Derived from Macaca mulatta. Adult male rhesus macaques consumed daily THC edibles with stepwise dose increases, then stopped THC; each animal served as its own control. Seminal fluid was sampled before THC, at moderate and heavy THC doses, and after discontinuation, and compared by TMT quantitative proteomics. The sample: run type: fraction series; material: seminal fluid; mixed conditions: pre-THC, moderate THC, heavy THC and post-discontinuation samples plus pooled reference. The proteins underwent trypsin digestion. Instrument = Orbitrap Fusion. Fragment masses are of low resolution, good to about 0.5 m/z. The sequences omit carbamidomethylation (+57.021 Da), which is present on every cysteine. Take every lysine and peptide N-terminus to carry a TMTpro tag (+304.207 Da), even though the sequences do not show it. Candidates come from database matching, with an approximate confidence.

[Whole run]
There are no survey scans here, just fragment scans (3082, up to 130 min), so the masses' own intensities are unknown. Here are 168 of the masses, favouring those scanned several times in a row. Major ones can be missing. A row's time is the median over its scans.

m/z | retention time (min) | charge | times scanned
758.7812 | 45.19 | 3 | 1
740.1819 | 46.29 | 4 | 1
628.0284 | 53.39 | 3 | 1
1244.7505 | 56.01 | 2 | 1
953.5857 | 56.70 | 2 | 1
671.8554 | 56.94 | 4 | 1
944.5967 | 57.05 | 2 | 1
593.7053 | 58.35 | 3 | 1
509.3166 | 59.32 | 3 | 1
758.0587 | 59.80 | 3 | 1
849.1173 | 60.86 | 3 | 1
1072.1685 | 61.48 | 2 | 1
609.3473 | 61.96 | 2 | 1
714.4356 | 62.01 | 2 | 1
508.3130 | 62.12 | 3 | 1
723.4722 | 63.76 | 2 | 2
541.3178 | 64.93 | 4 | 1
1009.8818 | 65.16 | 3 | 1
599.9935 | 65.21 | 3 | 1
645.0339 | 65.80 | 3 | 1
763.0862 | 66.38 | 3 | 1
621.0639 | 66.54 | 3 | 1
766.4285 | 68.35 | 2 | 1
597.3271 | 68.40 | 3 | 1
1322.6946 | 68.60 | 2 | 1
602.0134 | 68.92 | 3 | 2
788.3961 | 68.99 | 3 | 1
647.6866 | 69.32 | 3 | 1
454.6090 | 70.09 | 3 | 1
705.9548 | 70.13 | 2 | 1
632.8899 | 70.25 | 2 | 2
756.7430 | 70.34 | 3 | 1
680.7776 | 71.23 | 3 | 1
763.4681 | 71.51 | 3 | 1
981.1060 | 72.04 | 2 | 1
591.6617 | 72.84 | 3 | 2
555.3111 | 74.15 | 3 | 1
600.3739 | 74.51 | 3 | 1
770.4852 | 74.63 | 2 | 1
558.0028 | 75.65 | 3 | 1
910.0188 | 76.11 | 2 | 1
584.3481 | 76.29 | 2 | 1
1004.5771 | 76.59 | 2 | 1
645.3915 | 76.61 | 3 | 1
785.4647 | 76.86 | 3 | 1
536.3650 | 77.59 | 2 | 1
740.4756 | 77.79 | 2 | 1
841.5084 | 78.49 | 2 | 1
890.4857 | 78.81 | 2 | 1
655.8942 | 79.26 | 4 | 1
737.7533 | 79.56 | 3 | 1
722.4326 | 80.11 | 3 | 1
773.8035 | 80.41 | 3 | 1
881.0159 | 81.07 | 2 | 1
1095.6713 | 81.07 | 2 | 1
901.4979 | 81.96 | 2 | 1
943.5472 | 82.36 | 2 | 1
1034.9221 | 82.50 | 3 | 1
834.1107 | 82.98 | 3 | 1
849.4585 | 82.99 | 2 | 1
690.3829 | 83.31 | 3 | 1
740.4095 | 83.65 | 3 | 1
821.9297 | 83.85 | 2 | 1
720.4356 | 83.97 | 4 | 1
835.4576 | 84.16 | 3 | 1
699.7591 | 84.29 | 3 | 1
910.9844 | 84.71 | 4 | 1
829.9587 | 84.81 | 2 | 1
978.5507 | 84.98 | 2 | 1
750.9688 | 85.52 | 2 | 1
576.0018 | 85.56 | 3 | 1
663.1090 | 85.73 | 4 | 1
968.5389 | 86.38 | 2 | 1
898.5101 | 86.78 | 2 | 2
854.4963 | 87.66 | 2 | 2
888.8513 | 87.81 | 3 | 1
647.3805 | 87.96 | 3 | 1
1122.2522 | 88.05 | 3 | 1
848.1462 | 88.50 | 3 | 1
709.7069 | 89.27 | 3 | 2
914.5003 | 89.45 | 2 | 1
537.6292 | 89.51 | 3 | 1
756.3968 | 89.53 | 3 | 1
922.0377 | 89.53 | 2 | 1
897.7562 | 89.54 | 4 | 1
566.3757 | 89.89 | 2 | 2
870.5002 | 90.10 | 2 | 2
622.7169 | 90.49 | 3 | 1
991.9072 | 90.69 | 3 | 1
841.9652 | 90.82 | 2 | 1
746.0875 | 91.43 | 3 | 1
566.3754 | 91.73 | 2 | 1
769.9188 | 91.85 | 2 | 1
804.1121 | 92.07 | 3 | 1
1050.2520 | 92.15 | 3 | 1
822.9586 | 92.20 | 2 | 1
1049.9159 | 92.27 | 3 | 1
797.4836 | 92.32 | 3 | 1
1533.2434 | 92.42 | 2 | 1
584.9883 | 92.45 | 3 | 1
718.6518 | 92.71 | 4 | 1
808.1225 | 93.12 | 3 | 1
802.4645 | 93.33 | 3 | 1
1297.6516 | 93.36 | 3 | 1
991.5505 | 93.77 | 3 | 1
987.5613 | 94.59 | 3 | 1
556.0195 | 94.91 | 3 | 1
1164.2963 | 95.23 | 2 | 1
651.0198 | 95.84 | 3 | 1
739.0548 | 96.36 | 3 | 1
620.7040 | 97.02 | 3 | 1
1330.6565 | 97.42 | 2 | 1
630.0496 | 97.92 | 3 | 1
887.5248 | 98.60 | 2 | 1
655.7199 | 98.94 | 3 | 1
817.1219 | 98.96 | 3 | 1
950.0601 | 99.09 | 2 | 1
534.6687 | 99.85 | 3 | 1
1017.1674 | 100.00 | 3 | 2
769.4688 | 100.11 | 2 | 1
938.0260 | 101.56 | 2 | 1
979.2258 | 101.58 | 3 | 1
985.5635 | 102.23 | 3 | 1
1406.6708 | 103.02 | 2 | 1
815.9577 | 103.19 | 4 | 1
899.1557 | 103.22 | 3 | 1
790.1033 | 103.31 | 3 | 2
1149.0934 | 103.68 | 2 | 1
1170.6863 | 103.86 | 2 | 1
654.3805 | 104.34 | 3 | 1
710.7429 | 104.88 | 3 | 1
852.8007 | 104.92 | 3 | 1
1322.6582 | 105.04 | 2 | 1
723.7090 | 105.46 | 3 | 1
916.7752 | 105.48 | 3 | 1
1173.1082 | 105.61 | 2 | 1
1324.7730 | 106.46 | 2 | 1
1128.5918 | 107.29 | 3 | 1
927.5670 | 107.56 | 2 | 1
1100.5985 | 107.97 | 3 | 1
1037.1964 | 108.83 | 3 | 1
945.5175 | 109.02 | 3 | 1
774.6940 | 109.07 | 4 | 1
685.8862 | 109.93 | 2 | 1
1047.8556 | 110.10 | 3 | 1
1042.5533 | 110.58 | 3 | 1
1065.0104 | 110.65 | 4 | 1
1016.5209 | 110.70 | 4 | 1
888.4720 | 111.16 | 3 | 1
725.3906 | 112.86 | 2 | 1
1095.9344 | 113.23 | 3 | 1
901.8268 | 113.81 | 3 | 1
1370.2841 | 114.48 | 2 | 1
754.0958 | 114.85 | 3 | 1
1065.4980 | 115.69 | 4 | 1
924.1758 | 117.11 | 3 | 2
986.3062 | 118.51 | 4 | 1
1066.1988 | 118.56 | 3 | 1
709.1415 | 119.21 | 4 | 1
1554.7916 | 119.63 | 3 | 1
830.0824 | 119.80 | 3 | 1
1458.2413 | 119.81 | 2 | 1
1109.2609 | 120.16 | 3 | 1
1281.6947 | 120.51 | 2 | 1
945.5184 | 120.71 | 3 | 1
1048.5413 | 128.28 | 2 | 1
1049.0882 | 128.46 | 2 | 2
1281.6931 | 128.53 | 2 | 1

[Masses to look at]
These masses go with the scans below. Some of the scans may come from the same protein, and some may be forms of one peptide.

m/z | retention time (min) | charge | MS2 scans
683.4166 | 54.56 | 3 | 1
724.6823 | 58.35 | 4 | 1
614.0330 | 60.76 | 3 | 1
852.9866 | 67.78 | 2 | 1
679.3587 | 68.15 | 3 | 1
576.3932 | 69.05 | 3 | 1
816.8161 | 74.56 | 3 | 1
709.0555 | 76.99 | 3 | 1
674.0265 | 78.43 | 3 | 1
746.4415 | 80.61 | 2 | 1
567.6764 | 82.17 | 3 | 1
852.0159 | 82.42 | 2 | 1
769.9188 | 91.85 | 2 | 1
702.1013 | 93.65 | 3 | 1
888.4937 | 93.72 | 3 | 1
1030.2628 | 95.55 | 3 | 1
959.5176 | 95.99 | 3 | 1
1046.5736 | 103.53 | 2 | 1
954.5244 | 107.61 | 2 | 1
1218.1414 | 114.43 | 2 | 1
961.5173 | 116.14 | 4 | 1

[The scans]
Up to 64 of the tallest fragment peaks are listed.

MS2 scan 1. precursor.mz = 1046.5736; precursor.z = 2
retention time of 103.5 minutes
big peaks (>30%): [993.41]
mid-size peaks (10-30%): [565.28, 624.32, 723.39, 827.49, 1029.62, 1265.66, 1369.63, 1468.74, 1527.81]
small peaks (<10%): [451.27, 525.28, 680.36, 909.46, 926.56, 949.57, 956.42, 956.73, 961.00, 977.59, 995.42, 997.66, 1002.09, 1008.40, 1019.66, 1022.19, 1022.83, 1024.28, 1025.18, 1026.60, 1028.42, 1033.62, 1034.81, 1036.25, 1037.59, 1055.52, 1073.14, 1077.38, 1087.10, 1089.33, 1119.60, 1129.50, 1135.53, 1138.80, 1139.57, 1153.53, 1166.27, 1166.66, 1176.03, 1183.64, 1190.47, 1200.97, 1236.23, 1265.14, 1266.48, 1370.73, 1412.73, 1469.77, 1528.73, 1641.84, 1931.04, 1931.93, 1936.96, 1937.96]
Annotated peaks: 451.27 y1+, 565.28 y2+, 680.36 y3+, 827.49 y4+, 926.56 y5+, 1055.52 y6+, 1183.64 y7+, 1369.63 y8+, 1468.74 y9+, 525.28 b2+, 624.32 b3+, 723.39 b4+, 909.46 b5+, 1166.66 b7+, 1265.66 b8+, 1412.73 b9+, 1527.81 b10+, 1641.84 b11+, 1019.66 b6-H2O+, 1266.48 b8+ isotope, 1370.73 y8+ isotope, 1469.77 y9+ isotope, 1528.73 b10+ isotope
Top candidate: GYVVWQEVFDNK
Estimated confidence: 0.99

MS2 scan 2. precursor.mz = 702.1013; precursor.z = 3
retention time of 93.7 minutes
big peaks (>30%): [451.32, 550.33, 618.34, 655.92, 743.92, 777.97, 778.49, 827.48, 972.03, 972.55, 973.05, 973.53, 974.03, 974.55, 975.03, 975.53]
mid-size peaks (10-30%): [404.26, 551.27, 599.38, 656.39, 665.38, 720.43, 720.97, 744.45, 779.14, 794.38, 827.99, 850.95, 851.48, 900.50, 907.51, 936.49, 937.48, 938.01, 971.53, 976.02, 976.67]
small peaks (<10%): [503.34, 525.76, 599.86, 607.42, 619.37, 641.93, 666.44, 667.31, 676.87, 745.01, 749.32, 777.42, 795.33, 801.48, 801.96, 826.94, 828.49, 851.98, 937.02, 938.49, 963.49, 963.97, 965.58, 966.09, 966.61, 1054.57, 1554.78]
Annotated peaks: 451.32 y1+, 550.33 y2+, 665.38 y3+, 794.38 y4+, 907.51 y5+, 1054.57 y6+, 743.92 y7++, 801.48 y8++, 850.95 y9++, 404.26 b1+, 503.34 b2+, 618.34 b3+, 525.76 b4++, 599.38 b5++, 655.92 b6++, 720.43 b7++, 1554.78 b8+, 777.97 b8++, 827.48 b9++, 777.42 y4-NH3+, 551.27 y2+ isotope, 619.37 b3+ isotope, 666.44 y3+ isotope, 795.33 y4+ isotope
Top candidate: VVDKFLEDVK
Estimated confidence: 0.99

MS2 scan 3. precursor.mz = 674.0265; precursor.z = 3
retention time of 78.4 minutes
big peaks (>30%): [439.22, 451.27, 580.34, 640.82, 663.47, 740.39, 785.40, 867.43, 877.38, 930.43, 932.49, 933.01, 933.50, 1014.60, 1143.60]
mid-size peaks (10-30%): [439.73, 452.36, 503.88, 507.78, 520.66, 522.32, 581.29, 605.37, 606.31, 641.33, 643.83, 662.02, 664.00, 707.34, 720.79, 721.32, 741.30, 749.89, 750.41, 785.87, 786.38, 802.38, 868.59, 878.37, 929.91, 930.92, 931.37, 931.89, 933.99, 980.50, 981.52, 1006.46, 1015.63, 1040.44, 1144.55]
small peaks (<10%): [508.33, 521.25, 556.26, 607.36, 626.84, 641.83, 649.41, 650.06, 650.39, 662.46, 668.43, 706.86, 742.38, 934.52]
Annotated peaks: 451.27 y1+, 580.34 y2+, 740.39 y3+, 877.38 y4+, 439.22 y4++, 1040.44 y5+, 520.66 y5++, 802.38 y10++, 606.31 b3+, 867.43 b5+, 980.50 b6+, 1143.60 b7+, 640.82 b8++, 721.32 b9++, 785.40 b10++, 452.36 y1+ isotope, 581.29 y2+ isotope, 607.36 b3+ isotope, 741.30 y3+ isotope, 868.59 b5+ isotope, 878.37 y4+ isotope, 1144.55 b7+ isotope
Top candidate: LGMFNIYHCEK
Estimated confidence: 0.99

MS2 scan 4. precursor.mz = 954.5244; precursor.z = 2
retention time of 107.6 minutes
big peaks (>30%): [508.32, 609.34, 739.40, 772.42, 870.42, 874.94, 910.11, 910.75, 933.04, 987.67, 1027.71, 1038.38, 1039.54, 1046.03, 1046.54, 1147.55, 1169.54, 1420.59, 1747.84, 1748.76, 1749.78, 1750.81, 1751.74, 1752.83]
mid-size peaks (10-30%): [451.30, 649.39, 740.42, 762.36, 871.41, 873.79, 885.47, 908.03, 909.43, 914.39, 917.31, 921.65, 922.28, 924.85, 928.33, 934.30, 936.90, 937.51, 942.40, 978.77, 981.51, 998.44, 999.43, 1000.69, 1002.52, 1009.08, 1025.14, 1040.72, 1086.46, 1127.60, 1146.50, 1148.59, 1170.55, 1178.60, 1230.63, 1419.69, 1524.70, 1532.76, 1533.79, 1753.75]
Annotated peaks: 739.40 y7+, 870.42 y8+, 999.43 y9+, 1146.50 y10+, 1419.69 y12+, 1532.76 y13+, 649.39 b3+, 762.36 b4+, 909.43 b5+, 1038.38 b6+, 1169.54 b7+, 981.51 y9-H2O+, 740.42 y7+ isotope, 871.41 y8+ isotope, 1039.54 b6+ isotope, 1170.55 b7+ isotope, 1533.79 y13+ isotope
Top candidate: ALCLFEMPTGVPLR
Estimated confidence: 0.99

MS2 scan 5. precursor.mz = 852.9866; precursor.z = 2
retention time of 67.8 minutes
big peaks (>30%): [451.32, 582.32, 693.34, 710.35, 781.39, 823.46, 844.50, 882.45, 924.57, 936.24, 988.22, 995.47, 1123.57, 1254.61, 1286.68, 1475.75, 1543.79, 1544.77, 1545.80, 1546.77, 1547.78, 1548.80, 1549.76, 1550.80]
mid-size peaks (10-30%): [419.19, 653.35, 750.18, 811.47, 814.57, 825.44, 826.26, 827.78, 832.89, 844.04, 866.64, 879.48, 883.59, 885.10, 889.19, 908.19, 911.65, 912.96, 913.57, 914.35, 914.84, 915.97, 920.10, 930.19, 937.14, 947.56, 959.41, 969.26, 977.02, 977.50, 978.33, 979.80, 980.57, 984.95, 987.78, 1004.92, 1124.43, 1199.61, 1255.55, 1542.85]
Annotated peaks: 451.32 y1+, 582.32 y2+, 710.35 y3+, 823.46 y4+, 924.57 y5+, 1199.61 y7+, 1286.68 y8+, 419.19 b1+, 653.35 b3+, 781.39 b4+, 882.45 b5+, 995.47 b6+, 1123.57 b7+, 1254.61 b8+, 693.34 y3-NH3+, 977.50 b6-H2O+, 844.04 precursor-H2O++, 883.59 b5+ isotope, 1124.43 b7+ isotope, 1255.55 b8+ isotope
Top candidate: NSFQTLQMK
Estimated confidence: 0.99

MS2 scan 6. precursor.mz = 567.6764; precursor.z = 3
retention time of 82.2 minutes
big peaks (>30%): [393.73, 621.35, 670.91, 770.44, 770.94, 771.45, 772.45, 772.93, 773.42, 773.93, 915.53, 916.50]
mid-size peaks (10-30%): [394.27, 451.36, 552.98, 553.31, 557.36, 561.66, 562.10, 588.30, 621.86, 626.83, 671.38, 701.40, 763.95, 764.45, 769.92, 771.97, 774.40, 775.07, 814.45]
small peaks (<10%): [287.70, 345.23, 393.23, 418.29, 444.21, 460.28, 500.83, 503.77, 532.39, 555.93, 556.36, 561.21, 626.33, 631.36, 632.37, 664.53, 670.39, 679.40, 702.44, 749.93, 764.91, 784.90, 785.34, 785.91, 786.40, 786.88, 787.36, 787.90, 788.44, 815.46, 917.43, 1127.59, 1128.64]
Annotated peaks: 460.28 y3+, 588.30 y4+, 701.40 y5+, 814.45 y6+, 915.53 y7+, 1127.59 y9+, 418.29 b1+, 287.70 b2++, 671.38 b3+, 786.40 b4+, 393.73 b4++, 444.21 b5++, 500.83 b6++, 621.35 b8++, 670.91 b9++, 763.95 b10++, 556.36 b2-H2O+, 557.36 b7++ or b2-NH3+, 561.66 precursor-H2O+++, 702.44 y5+ isotope, 815.46 y6+ isotope, 916.50 y7+ isotope, 1128.64 y9+ isotope
Top candidate: IRPDTIIQVWR
Estimated confidence: 0.99

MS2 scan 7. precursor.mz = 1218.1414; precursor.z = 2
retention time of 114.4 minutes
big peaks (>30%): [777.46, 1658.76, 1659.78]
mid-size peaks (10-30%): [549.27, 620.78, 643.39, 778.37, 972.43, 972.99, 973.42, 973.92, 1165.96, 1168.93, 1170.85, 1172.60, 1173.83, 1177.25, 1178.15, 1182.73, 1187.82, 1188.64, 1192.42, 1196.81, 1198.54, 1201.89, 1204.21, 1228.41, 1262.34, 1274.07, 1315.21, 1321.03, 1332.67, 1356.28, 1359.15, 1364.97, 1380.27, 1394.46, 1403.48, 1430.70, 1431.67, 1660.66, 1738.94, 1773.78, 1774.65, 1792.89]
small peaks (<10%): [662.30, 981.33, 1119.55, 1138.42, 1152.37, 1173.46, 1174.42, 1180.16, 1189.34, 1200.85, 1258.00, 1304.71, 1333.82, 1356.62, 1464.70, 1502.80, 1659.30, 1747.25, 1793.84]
Annotated peaks: 643.39 y6+, 1430.70 y14+, 1658.76 y16+, 1773.78 y17+, 549.27 b2+, 662.30 b3+, 777.46 b4+, 1119.55 b8+, 1792.89 b14+, 1356.62 y13-NH3+, 1659.78 b13-H2O+, 778.37 b4+ isotope, 1431.67 y14+ isotope, 1660.66 b13-H2O+ isotope, 1774.65 y17+ isotope, 1793.84 b14+ isotope
Top candidate: MLLDPMGGIVMTNDGNAILR
Estimated confidence: 0.80

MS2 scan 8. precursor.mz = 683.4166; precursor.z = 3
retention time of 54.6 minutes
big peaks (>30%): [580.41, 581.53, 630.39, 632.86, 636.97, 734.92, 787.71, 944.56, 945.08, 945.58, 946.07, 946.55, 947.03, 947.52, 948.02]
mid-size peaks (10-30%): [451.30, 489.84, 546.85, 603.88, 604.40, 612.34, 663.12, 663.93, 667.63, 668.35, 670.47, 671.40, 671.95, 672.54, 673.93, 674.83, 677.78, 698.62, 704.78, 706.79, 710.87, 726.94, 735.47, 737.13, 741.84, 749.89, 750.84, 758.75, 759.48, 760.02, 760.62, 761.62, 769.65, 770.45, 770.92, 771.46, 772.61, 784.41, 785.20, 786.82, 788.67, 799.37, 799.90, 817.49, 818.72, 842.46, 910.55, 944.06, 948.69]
Annotated peaks: 451.30 y1+, 580.41 y2+, 842.46 y4+, 546.85 b4++, 603.88 b5++, 734.92 b7++
Top candidate: KQINNYVEK
Estimated confidence: 0.90

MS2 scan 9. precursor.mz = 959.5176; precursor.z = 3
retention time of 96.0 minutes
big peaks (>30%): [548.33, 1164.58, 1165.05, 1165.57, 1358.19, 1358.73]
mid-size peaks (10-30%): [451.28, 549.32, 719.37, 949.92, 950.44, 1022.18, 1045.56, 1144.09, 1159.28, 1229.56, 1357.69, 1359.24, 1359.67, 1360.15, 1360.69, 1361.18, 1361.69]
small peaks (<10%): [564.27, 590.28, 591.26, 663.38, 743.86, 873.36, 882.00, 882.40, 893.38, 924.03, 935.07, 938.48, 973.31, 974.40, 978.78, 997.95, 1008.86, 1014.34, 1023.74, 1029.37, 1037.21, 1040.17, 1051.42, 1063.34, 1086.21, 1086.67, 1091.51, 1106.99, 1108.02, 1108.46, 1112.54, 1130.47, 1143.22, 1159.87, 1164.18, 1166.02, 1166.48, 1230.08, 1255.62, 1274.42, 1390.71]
Annotated peaks: 451.28 y1+, 548.33 y2+, 663.38 y3+, 1255.62 y5+, 873.36 y9++, 924.03 y10++, 1144.09 y13++, 1229.56 y15++, 590.28 b3+, 719.37 b4+, 882.40 b5+, 1029.37 b6+, 1130.47 b7+, 1390.71 b9+, 1106.99 b13++, 1165.05 b14++, 1112.54 b7-H2O+, 882.00 b12-H2O++, 549.32 y2+ isotope
Top candidate: IGDEYFTFITECKDPK at M+1
Estimated confidence: 0.99

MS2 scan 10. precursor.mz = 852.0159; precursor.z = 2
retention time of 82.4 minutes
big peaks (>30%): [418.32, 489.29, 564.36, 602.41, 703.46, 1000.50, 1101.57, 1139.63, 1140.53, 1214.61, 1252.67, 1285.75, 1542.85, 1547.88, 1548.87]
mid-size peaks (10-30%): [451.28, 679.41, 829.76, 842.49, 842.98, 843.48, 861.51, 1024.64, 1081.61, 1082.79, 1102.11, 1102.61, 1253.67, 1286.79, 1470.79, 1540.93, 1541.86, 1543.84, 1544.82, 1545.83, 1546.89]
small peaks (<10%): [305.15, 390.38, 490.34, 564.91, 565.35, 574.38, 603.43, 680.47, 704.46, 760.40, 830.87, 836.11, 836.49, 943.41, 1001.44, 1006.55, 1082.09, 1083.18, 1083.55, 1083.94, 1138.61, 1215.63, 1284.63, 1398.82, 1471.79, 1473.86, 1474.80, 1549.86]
Annotated peaks: 451.28 y1+, 564.36 y2+, 679.41 y3+, 842.49 y4+, 943.41 y5+, 1000.50 y6+, 1101.57 y7+, 1214.61 y8+, 1285.75 y9+, 418.32 b1+, 489.29 b2+, 602.41 b3+, 703.46 b4+, 760.40 b5+, 861.51 b6+, 1024.64 b7+, 1139.63 b8+, 1252.67 b9+, 1006.55 b7-H2O+, 390.38 a1+, 574.38 a3+, 842.98 precursor-H2O++, 490.34 b2+ isotope, 603.43 b3+ isotope, 680.47 y3+ isotope, 704.46 b4+ isotope, 1001.44 y6+ isotope, 1140.53 b8+ isotope, 1215.63 y8+ isotope, 1253.67 b9+ isotope, 1286.79 y9+ isotope
Top candidate: LAITGTYDLK
Estimated confidence: 0.99

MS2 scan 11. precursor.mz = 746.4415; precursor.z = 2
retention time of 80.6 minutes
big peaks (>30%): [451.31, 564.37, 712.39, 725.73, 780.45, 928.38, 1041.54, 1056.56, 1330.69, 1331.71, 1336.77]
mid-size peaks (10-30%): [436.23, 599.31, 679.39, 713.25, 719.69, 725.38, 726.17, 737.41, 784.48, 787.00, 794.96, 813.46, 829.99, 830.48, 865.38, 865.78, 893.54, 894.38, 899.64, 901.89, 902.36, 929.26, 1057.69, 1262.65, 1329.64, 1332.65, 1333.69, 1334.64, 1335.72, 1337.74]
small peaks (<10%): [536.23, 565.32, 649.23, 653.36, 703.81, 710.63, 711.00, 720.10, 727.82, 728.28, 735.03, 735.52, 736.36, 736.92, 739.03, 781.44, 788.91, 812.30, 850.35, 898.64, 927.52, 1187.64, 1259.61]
Annotated peaks: 451.31 y1+, 564.37 y2+, 780.45 y4+, 893.54 y5+, 1056.56 y6+, 436.23 b1+, 599.31 b2+, 712.39 b3+, 928.38 b5+, 1041.54 b6+, 737.41 precursor-H2O++, 565.32 y2+ isotope, 713.25 b3+ isotope, 894.38 y5+ isotope, 929.26 b5+ isotope, 1057.69 y6+ isotope
Top candidate: MYISELK
Estimated confidence: 0.95

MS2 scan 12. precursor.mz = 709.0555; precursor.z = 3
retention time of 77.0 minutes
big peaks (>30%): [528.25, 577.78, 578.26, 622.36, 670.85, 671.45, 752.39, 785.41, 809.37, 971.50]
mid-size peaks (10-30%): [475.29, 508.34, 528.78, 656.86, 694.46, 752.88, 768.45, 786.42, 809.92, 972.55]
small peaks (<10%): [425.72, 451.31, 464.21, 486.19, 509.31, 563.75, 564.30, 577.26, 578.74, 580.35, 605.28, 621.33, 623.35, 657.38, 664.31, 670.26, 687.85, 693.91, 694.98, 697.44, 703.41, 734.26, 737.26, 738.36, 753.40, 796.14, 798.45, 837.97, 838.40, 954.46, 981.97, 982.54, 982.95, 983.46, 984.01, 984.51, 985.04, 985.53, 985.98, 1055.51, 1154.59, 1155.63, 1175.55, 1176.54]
Annotated peaks: 451.31 y1+, 508.34 y2+, 622.36 y3+, 785.41 y4+, 971.50 y5+, 664.31 y8++, 798.45 b4+, 1055.51 b6+, 528.25 b6++, 1154.59 b7+, 577.78 b7++, 670.85 b8++, 752.39 b9++, 809.37 b10++, 837.97 b11++, 768.45 y4-NH3+, 954.46 y5-NH3+, 509.31 y2+ isotope, 623.35 y3+ isotope, 786.42 y4+ isotope, 972.55 y5+ isotope, 1155.63 b7+ isotope
Top candidate: HWAVEQVWYNGK
Estimated confidence: 0.99

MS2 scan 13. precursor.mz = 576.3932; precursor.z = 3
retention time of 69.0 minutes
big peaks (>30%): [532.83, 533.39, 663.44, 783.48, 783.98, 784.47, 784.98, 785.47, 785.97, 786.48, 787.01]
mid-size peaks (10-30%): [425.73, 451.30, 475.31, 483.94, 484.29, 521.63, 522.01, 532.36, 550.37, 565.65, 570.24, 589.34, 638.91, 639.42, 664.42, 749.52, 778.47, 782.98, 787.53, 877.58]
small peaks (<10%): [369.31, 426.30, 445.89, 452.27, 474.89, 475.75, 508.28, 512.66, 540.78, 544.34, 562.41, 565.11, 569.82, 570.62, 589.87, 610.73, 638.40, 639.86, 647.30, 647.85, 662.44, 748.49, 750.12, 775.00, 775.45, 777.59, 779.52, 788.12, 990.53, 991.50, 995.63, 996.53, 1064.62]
Annotated peaks: 451.30 y1+, 550.37 y2+, 663.44 y3+, 778.47 y4+, 877.58 y5+, 990.53 y6+, 369.31 b1++, 425.73 b2++, 475.31 b3++, 1064.62 b4+, 532.83 b4++, 589.34 b5++, 638.91 b6++, 532.36 y2-H2O+, 452.27 y1+ isotope, 664.42 y3+ isotope, 779.52 y4+ isotope
Top candidate: KIVDLVK
Estimated confidence: 0.99

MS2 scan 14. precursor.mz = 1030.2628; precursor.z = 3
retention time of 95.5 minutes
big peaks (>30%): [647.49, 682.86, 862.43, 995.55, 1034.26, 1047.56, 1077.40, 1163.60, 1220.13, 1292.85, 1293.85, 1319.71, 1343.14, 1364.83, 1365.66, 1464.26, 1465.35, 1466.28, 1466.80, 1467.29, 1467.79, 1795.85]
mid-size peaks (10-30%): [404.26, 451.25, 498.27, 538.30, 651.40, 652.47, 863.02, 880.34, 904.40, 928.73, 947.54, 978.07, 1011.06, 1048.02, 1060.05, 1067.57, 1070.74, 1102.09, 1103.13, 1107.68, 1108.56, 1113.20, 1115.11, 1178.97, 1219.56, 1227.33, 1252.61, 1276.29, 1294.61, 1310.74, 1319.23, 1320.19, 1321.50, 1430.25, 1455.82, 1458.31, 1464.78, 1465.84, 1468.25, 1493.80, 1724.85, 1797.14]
Annotated peaks: 451.25 y1+, 538.30 y2+, 651.40 y3+, 1293.85 y6+, 647.49 y6++, 1364.83 y7+, 1493.80 y8+, 947.54 y12++, 1047.56 y14++, 1343.14 y20++, 404.26 b1+, 880.34 b6+, 995.55 b7+, 498.27 b7++, 1252.61 b10+, 1365.66 b11+, 1466.80 b12+, 1724.85 b14+, 1795.85 b15+, 1220.13 b18++, 1276.29 b19++, 1319.71 b20++, 1310.74 b20-H2O++, 862.43 y10++ or b6-H2O+
Top candidate: VFSNGADLSGITEEAPLKLSK
Estimated confidence: 0.99

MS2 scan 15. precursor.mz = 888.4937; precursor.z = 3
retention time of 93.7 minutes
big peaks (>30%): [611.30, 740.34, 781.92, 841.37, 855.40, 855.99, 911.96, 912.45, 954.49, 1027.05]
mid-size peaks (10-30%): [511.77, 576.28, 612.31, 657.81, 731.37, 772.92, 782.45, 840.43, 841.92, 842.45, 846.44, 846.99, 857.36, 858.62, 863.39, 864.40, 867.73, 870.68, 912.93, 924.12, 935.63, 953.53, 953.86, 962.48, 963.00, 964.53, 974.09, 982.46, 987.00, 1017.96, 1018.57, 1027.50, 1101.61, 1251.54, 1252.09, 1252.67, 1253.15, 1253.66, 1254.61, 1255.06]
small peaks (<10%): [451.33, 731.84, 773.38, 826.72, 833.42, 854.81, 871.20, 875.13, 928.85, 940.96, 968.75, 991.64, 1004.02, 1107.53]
Annotated peaks: 451.33 y1+, 611.30 y2+, 740.34 y3+, 841.37 y4+, 954.49 y5+, 1101.61 y6+, 511.77 b4++, 576.28 b5++, 657.81 b6++, 731.37 b7++, 781.92 b8++, 855.40 b9++, 911.96 b10++, 962.48 b11++, 1027.05 b12++, 1107.53 b13++, 772.92 b8-H2O++, 846.44 b9-H2O++, 953.53 b11-H2O++, 612.31 y2+ isotope
Top candidate: KIGDEYFTFITECK
Estimated confidence: 0.99

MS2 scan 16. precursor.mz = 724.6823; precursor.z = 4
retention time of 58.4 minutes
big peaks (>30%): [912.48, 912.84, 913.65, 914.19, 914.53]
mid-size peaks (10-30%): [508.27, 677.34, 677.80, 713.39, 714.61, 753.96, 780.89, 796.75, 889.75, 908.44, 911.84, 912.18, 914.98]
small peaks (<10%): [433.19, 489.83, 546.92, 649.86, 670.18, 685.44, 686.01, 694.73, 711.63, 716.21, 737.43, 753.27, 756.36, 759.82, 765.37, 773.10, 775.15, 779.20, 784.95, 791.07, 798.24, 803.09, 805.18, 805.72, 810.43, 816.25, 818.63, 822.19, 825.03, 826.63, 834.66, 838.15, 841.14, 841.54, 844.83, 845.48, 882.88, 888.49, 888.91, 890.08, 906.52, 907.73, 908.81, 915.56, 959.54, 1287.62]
Annotated peaks: 508.27 y2+, 649.86 y6++, 714.61 y7++, 845.48 y9++, 959.54 y11++, 546.92 b4++, 685.44 b6++, 677.80 y12+++ or b9+++
Top candidate: KQINNYVEKETQGK
Estimated confidence: 0.90

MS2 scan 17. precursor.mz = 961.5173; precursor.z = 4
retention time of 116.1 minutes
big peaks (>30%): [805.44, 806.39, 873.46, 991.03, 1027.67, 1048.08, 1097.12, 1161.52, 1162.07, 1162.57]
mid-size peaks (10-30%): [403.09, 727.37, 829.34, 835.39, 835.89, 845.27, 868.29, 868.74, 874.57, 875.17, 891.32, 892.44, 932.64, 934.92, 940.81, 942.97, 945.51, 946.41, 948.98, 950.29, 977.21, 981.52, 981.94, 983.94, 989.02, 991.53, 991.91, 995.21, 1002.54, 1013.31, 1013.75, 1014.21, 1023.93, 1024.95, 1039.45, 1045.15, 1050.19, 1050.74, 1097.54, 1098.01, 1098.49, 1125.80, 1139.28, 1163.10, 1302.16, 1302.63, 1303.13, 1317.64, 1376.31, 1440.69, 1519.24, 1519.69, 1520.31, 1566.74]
Annotated peaks: 805.44 y4+, 875.17 y13++, 1013.31 y15++, 835.89 b9++, 991.03 b11++, 1097.12 b13++, 1162.07 b14++, 1302.63 b17++, 1440.69 b19++, 1519.69 b21++, 945.51 y6-H2O+, 806.39 y4+ isotope
Top candidate: ISYGPDWKDFYIVEPLAFEGTPEQK at M+1
Estimated confidence: 0.75
Alternative assignments: ISYGPDWKDFYIVEPLAFEGTPEQ(deam)K (0.05)
The extra dalton could be deamidation or an isotope peak.

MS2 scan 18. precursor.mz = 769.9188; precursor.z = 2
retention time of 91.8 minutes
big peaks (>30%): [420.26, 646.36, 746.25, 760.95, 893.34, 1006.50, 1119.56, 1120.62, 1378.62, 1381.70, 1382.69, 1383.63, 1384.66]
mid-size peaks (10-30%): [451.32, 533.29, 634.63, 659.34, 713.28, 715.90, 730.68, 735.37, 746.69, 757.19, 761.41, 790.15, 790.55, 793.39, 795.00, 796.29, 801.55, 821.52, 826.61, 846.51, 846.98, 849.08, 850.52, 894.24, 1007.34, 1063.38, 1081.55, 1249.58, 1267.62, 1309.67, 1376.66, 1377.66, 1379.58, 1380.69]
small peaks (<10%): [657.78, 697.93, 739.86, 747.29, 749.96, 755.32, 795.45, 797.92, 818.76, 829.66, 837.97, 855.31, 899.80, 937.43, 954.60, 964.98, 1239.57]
Annotated peaks: 746.25 y7+, 893.34 y8+, 1006.50 y9+, 1119.56 y10+, 420.26 b1+, 533.29 b2+, 646.36 b3+, 793.39 b4+, 850.52 b5+, 937.43 b6+, 1081.55 b8+, 1267.62 b9+, 1249.58 b9-H2O+, 760.95 precursor-H2O++, 894.24 y8+ isotope, 1007.34 y9+ isotope, 1120.62 y10+ isotope
Top candidate: DLLFGSGSWPR
Estimated confidence: 0.99

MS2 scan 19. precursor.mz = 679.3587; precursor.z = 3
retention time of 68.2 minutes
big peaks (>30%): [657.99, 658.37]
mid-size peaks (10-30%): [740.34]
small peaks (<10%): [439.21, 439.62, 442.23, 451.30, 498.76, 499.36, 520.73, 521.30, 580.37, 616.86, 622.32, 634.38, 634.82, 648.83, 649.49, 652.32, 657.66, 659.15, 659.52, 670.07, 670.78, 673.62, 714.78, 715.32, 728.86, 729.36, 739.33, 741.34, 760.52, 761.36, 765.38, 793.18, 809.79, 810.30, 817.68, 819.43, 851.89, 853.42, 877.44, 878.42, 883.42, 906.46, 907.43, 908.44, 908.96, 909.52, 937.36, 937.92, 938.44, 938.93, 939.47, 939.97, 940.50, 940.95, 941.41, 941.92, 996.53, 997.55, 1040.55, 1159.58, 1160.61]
Against scan 3, this peptide measures about 16.00 Da heavier. The peaks in common include that scan's y1+, y2+, y3+, y4+, y4++ and y5++. Moved by the same mass, divided by the ion's charge: that scan's b3+ to 622.32, b5+ to 883.42, b6+ to 996.53, b7+ to 1159.58, b8++ to 648.83.
Annotated peaks: 451.30 y1+, 580.37 y2+, 740.34 y3+, 877.44 y4+, 439.21 y4++, 520.73 y5++, 634.38 y7++, 622.32 b3+, 883.42 b5+, 996.53 b6+, 498.76 b6++, 1159.58 b7+, 648.83 b8++, 728.86 b9++, 741.34 y3+ isotope, 878.42 y4+ isotope, 997.55 b6+ isotope, 1160.61 b7+ isotope
Top candidate: LGM(ox)FNIYHCEK
Estimated confidence: 0.99

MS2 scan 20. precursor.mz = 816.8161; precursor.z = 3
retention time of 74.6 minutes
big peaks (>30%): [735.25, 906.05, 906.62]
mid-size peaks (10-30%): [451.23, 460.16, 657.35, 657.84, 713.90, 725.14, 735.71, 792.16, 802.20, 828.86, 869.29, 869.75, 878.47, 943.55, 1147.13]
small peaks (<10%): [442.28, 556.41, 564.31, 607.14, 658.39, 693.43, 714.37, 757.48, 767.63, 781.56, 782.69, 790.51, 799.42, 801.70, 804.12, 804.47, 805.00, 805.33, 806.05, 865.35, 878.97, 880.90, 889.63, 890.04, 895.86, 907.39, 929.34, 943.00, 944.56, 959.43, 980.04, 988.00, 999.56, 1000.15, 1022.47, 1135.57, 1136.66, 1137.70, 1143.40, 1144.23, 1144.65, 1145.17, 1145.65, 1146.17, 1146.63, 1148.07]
Annotated peaks: 451.23 y1+, 564.31 y2+, 693.43 y3+, 1022.47 y6+, 1135.57 y7+, 657.84 b7++, 713.90 b8++, 757.48 b9++, 878.47 b11++, 943.00 b12++, 999.56 b13++, 790.51 b2-H2O+, 1136.66 y7+ isotope
Top candidate: KAGVFSDLSNQELK
Estimated confidence: 0.99

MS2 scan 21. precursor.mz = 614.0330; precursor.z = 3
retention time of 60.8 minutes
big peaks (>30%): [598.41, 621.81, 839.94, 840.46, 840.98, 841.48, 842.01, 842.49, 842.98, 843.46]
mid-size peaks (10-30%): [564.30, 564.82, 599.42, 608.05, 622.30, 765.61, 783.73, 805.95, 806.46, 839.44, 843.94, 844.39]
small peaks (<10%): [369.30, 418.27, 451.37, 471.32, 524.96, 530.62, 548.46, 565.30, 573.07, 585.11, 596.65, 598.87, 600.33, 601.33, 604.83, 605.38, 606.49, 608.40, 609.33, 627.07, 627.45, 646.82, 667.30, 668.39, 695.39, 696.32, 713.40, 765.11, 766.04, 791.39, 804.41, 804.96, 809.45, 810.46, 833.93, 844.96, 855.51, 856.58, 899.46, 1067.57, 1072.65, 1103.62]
Annotated peaks: 451.37 y1+, 598.41 y2+, 713.40 y3+, 842.49 y4+, 899.46 y5+, 1103.62 y7+, 369.30 b1++, 471.32 b3++, 564.82 b5++, 621.81 b6++, 608.05 precursor-H2O+++
Top candidate: KGFGEDFK
Estimated confidence: 0.98

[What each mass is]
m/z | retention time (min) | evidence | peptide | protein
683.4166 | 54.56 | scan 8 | KQINNYVEK | SERPINA1
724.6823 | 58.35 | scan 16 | KQINNYVEKETQGK | SERPINA1
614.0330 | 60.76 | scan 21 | KGFGEDFK | HEXA
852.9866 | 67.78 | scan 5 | NSFQTLQMK | Amine oxidase (G7MNG0)
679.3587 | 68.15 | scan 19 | LGM(ox)FNIYHCEK | SERPINA1
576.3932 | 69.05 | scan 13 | KIVDLVK | SERPINA1
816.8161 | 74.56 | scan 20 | KAGVFSDLSNQELK | Amine oxidase (G7MNG0)
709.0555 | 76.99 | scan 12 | HWAVEQVWYNGK | Amine oxidase (G7MNG0)
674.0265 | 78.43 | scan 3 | LGMFNIYHCEK | SERPINA1
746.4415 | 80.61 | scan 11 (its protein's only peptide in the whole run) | MYISELK | MACF1 (rests on one peptide)
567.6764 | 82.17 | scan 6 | IRPDTIIQVWR | HEXA
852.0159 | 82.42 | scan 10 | LAITGTYDLK | SERPINA1
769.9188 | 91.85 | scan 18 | DLLFGSGSWPR | HEXA
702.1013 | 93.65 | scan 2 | VVDKFLEDVK | SERPINA1
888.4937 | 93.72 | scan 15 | KIGDEYFTFITECK | CCT3
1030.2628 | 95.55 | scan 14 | VFSNGADLSGITEEAPLKLSK | SERPINA1
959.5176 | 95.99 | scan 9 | IGDEYFTFITECKDPK at M+1 | CCT3
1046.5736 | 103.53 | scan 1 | GYVVWQEVFDNK | HEXA
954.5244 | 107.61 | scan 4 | ALCLFEMPTGVPLR | Amine oxidase (G7MNG0)
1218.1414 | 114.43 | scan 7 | MLLDPMGGIVMTNDGNAILR (uncertain) | CCT3, if the peptide is right
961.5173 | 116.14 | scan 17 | ISYGPDWKDFYIVEPLAFEGTPEQK at M+1 (uncertain) | HEXA, if the peptide is right

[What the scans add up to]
- Scans 1, 6, 18 and 21: 4 peptides of Beta-hexosaminidase (HEXA, F7GQ07). These scans cover residues 70-80, 342-349, 369-380 and 383-393 of its 554 residues. Scan 17 may belong here too.
- Scans 2, 3, 8, 10, 13, 14, 16 and 19: 7 peptides of Alpha-1-antitrypsin (SERPINA1, F6U0C8). These scans cover residues 190-199, 219-238, 288-298, 355-364 and 375-395 of its 458 residues.
- Scans 4, 5, 12 and 20: 4 peptides of Amine oxidase (EGK_14339, G7MNG0). These scans cover residues 33-46, 234-245, 419-432 and 531-539 of its 755 residues.
- Scans 9 and 15: 2 peptides of T-complex protein 1 subunit gamma (CCT3, G7MDZ6). These scans cover residues 354-370 of its 545 residues. Scan 7 may belong here too.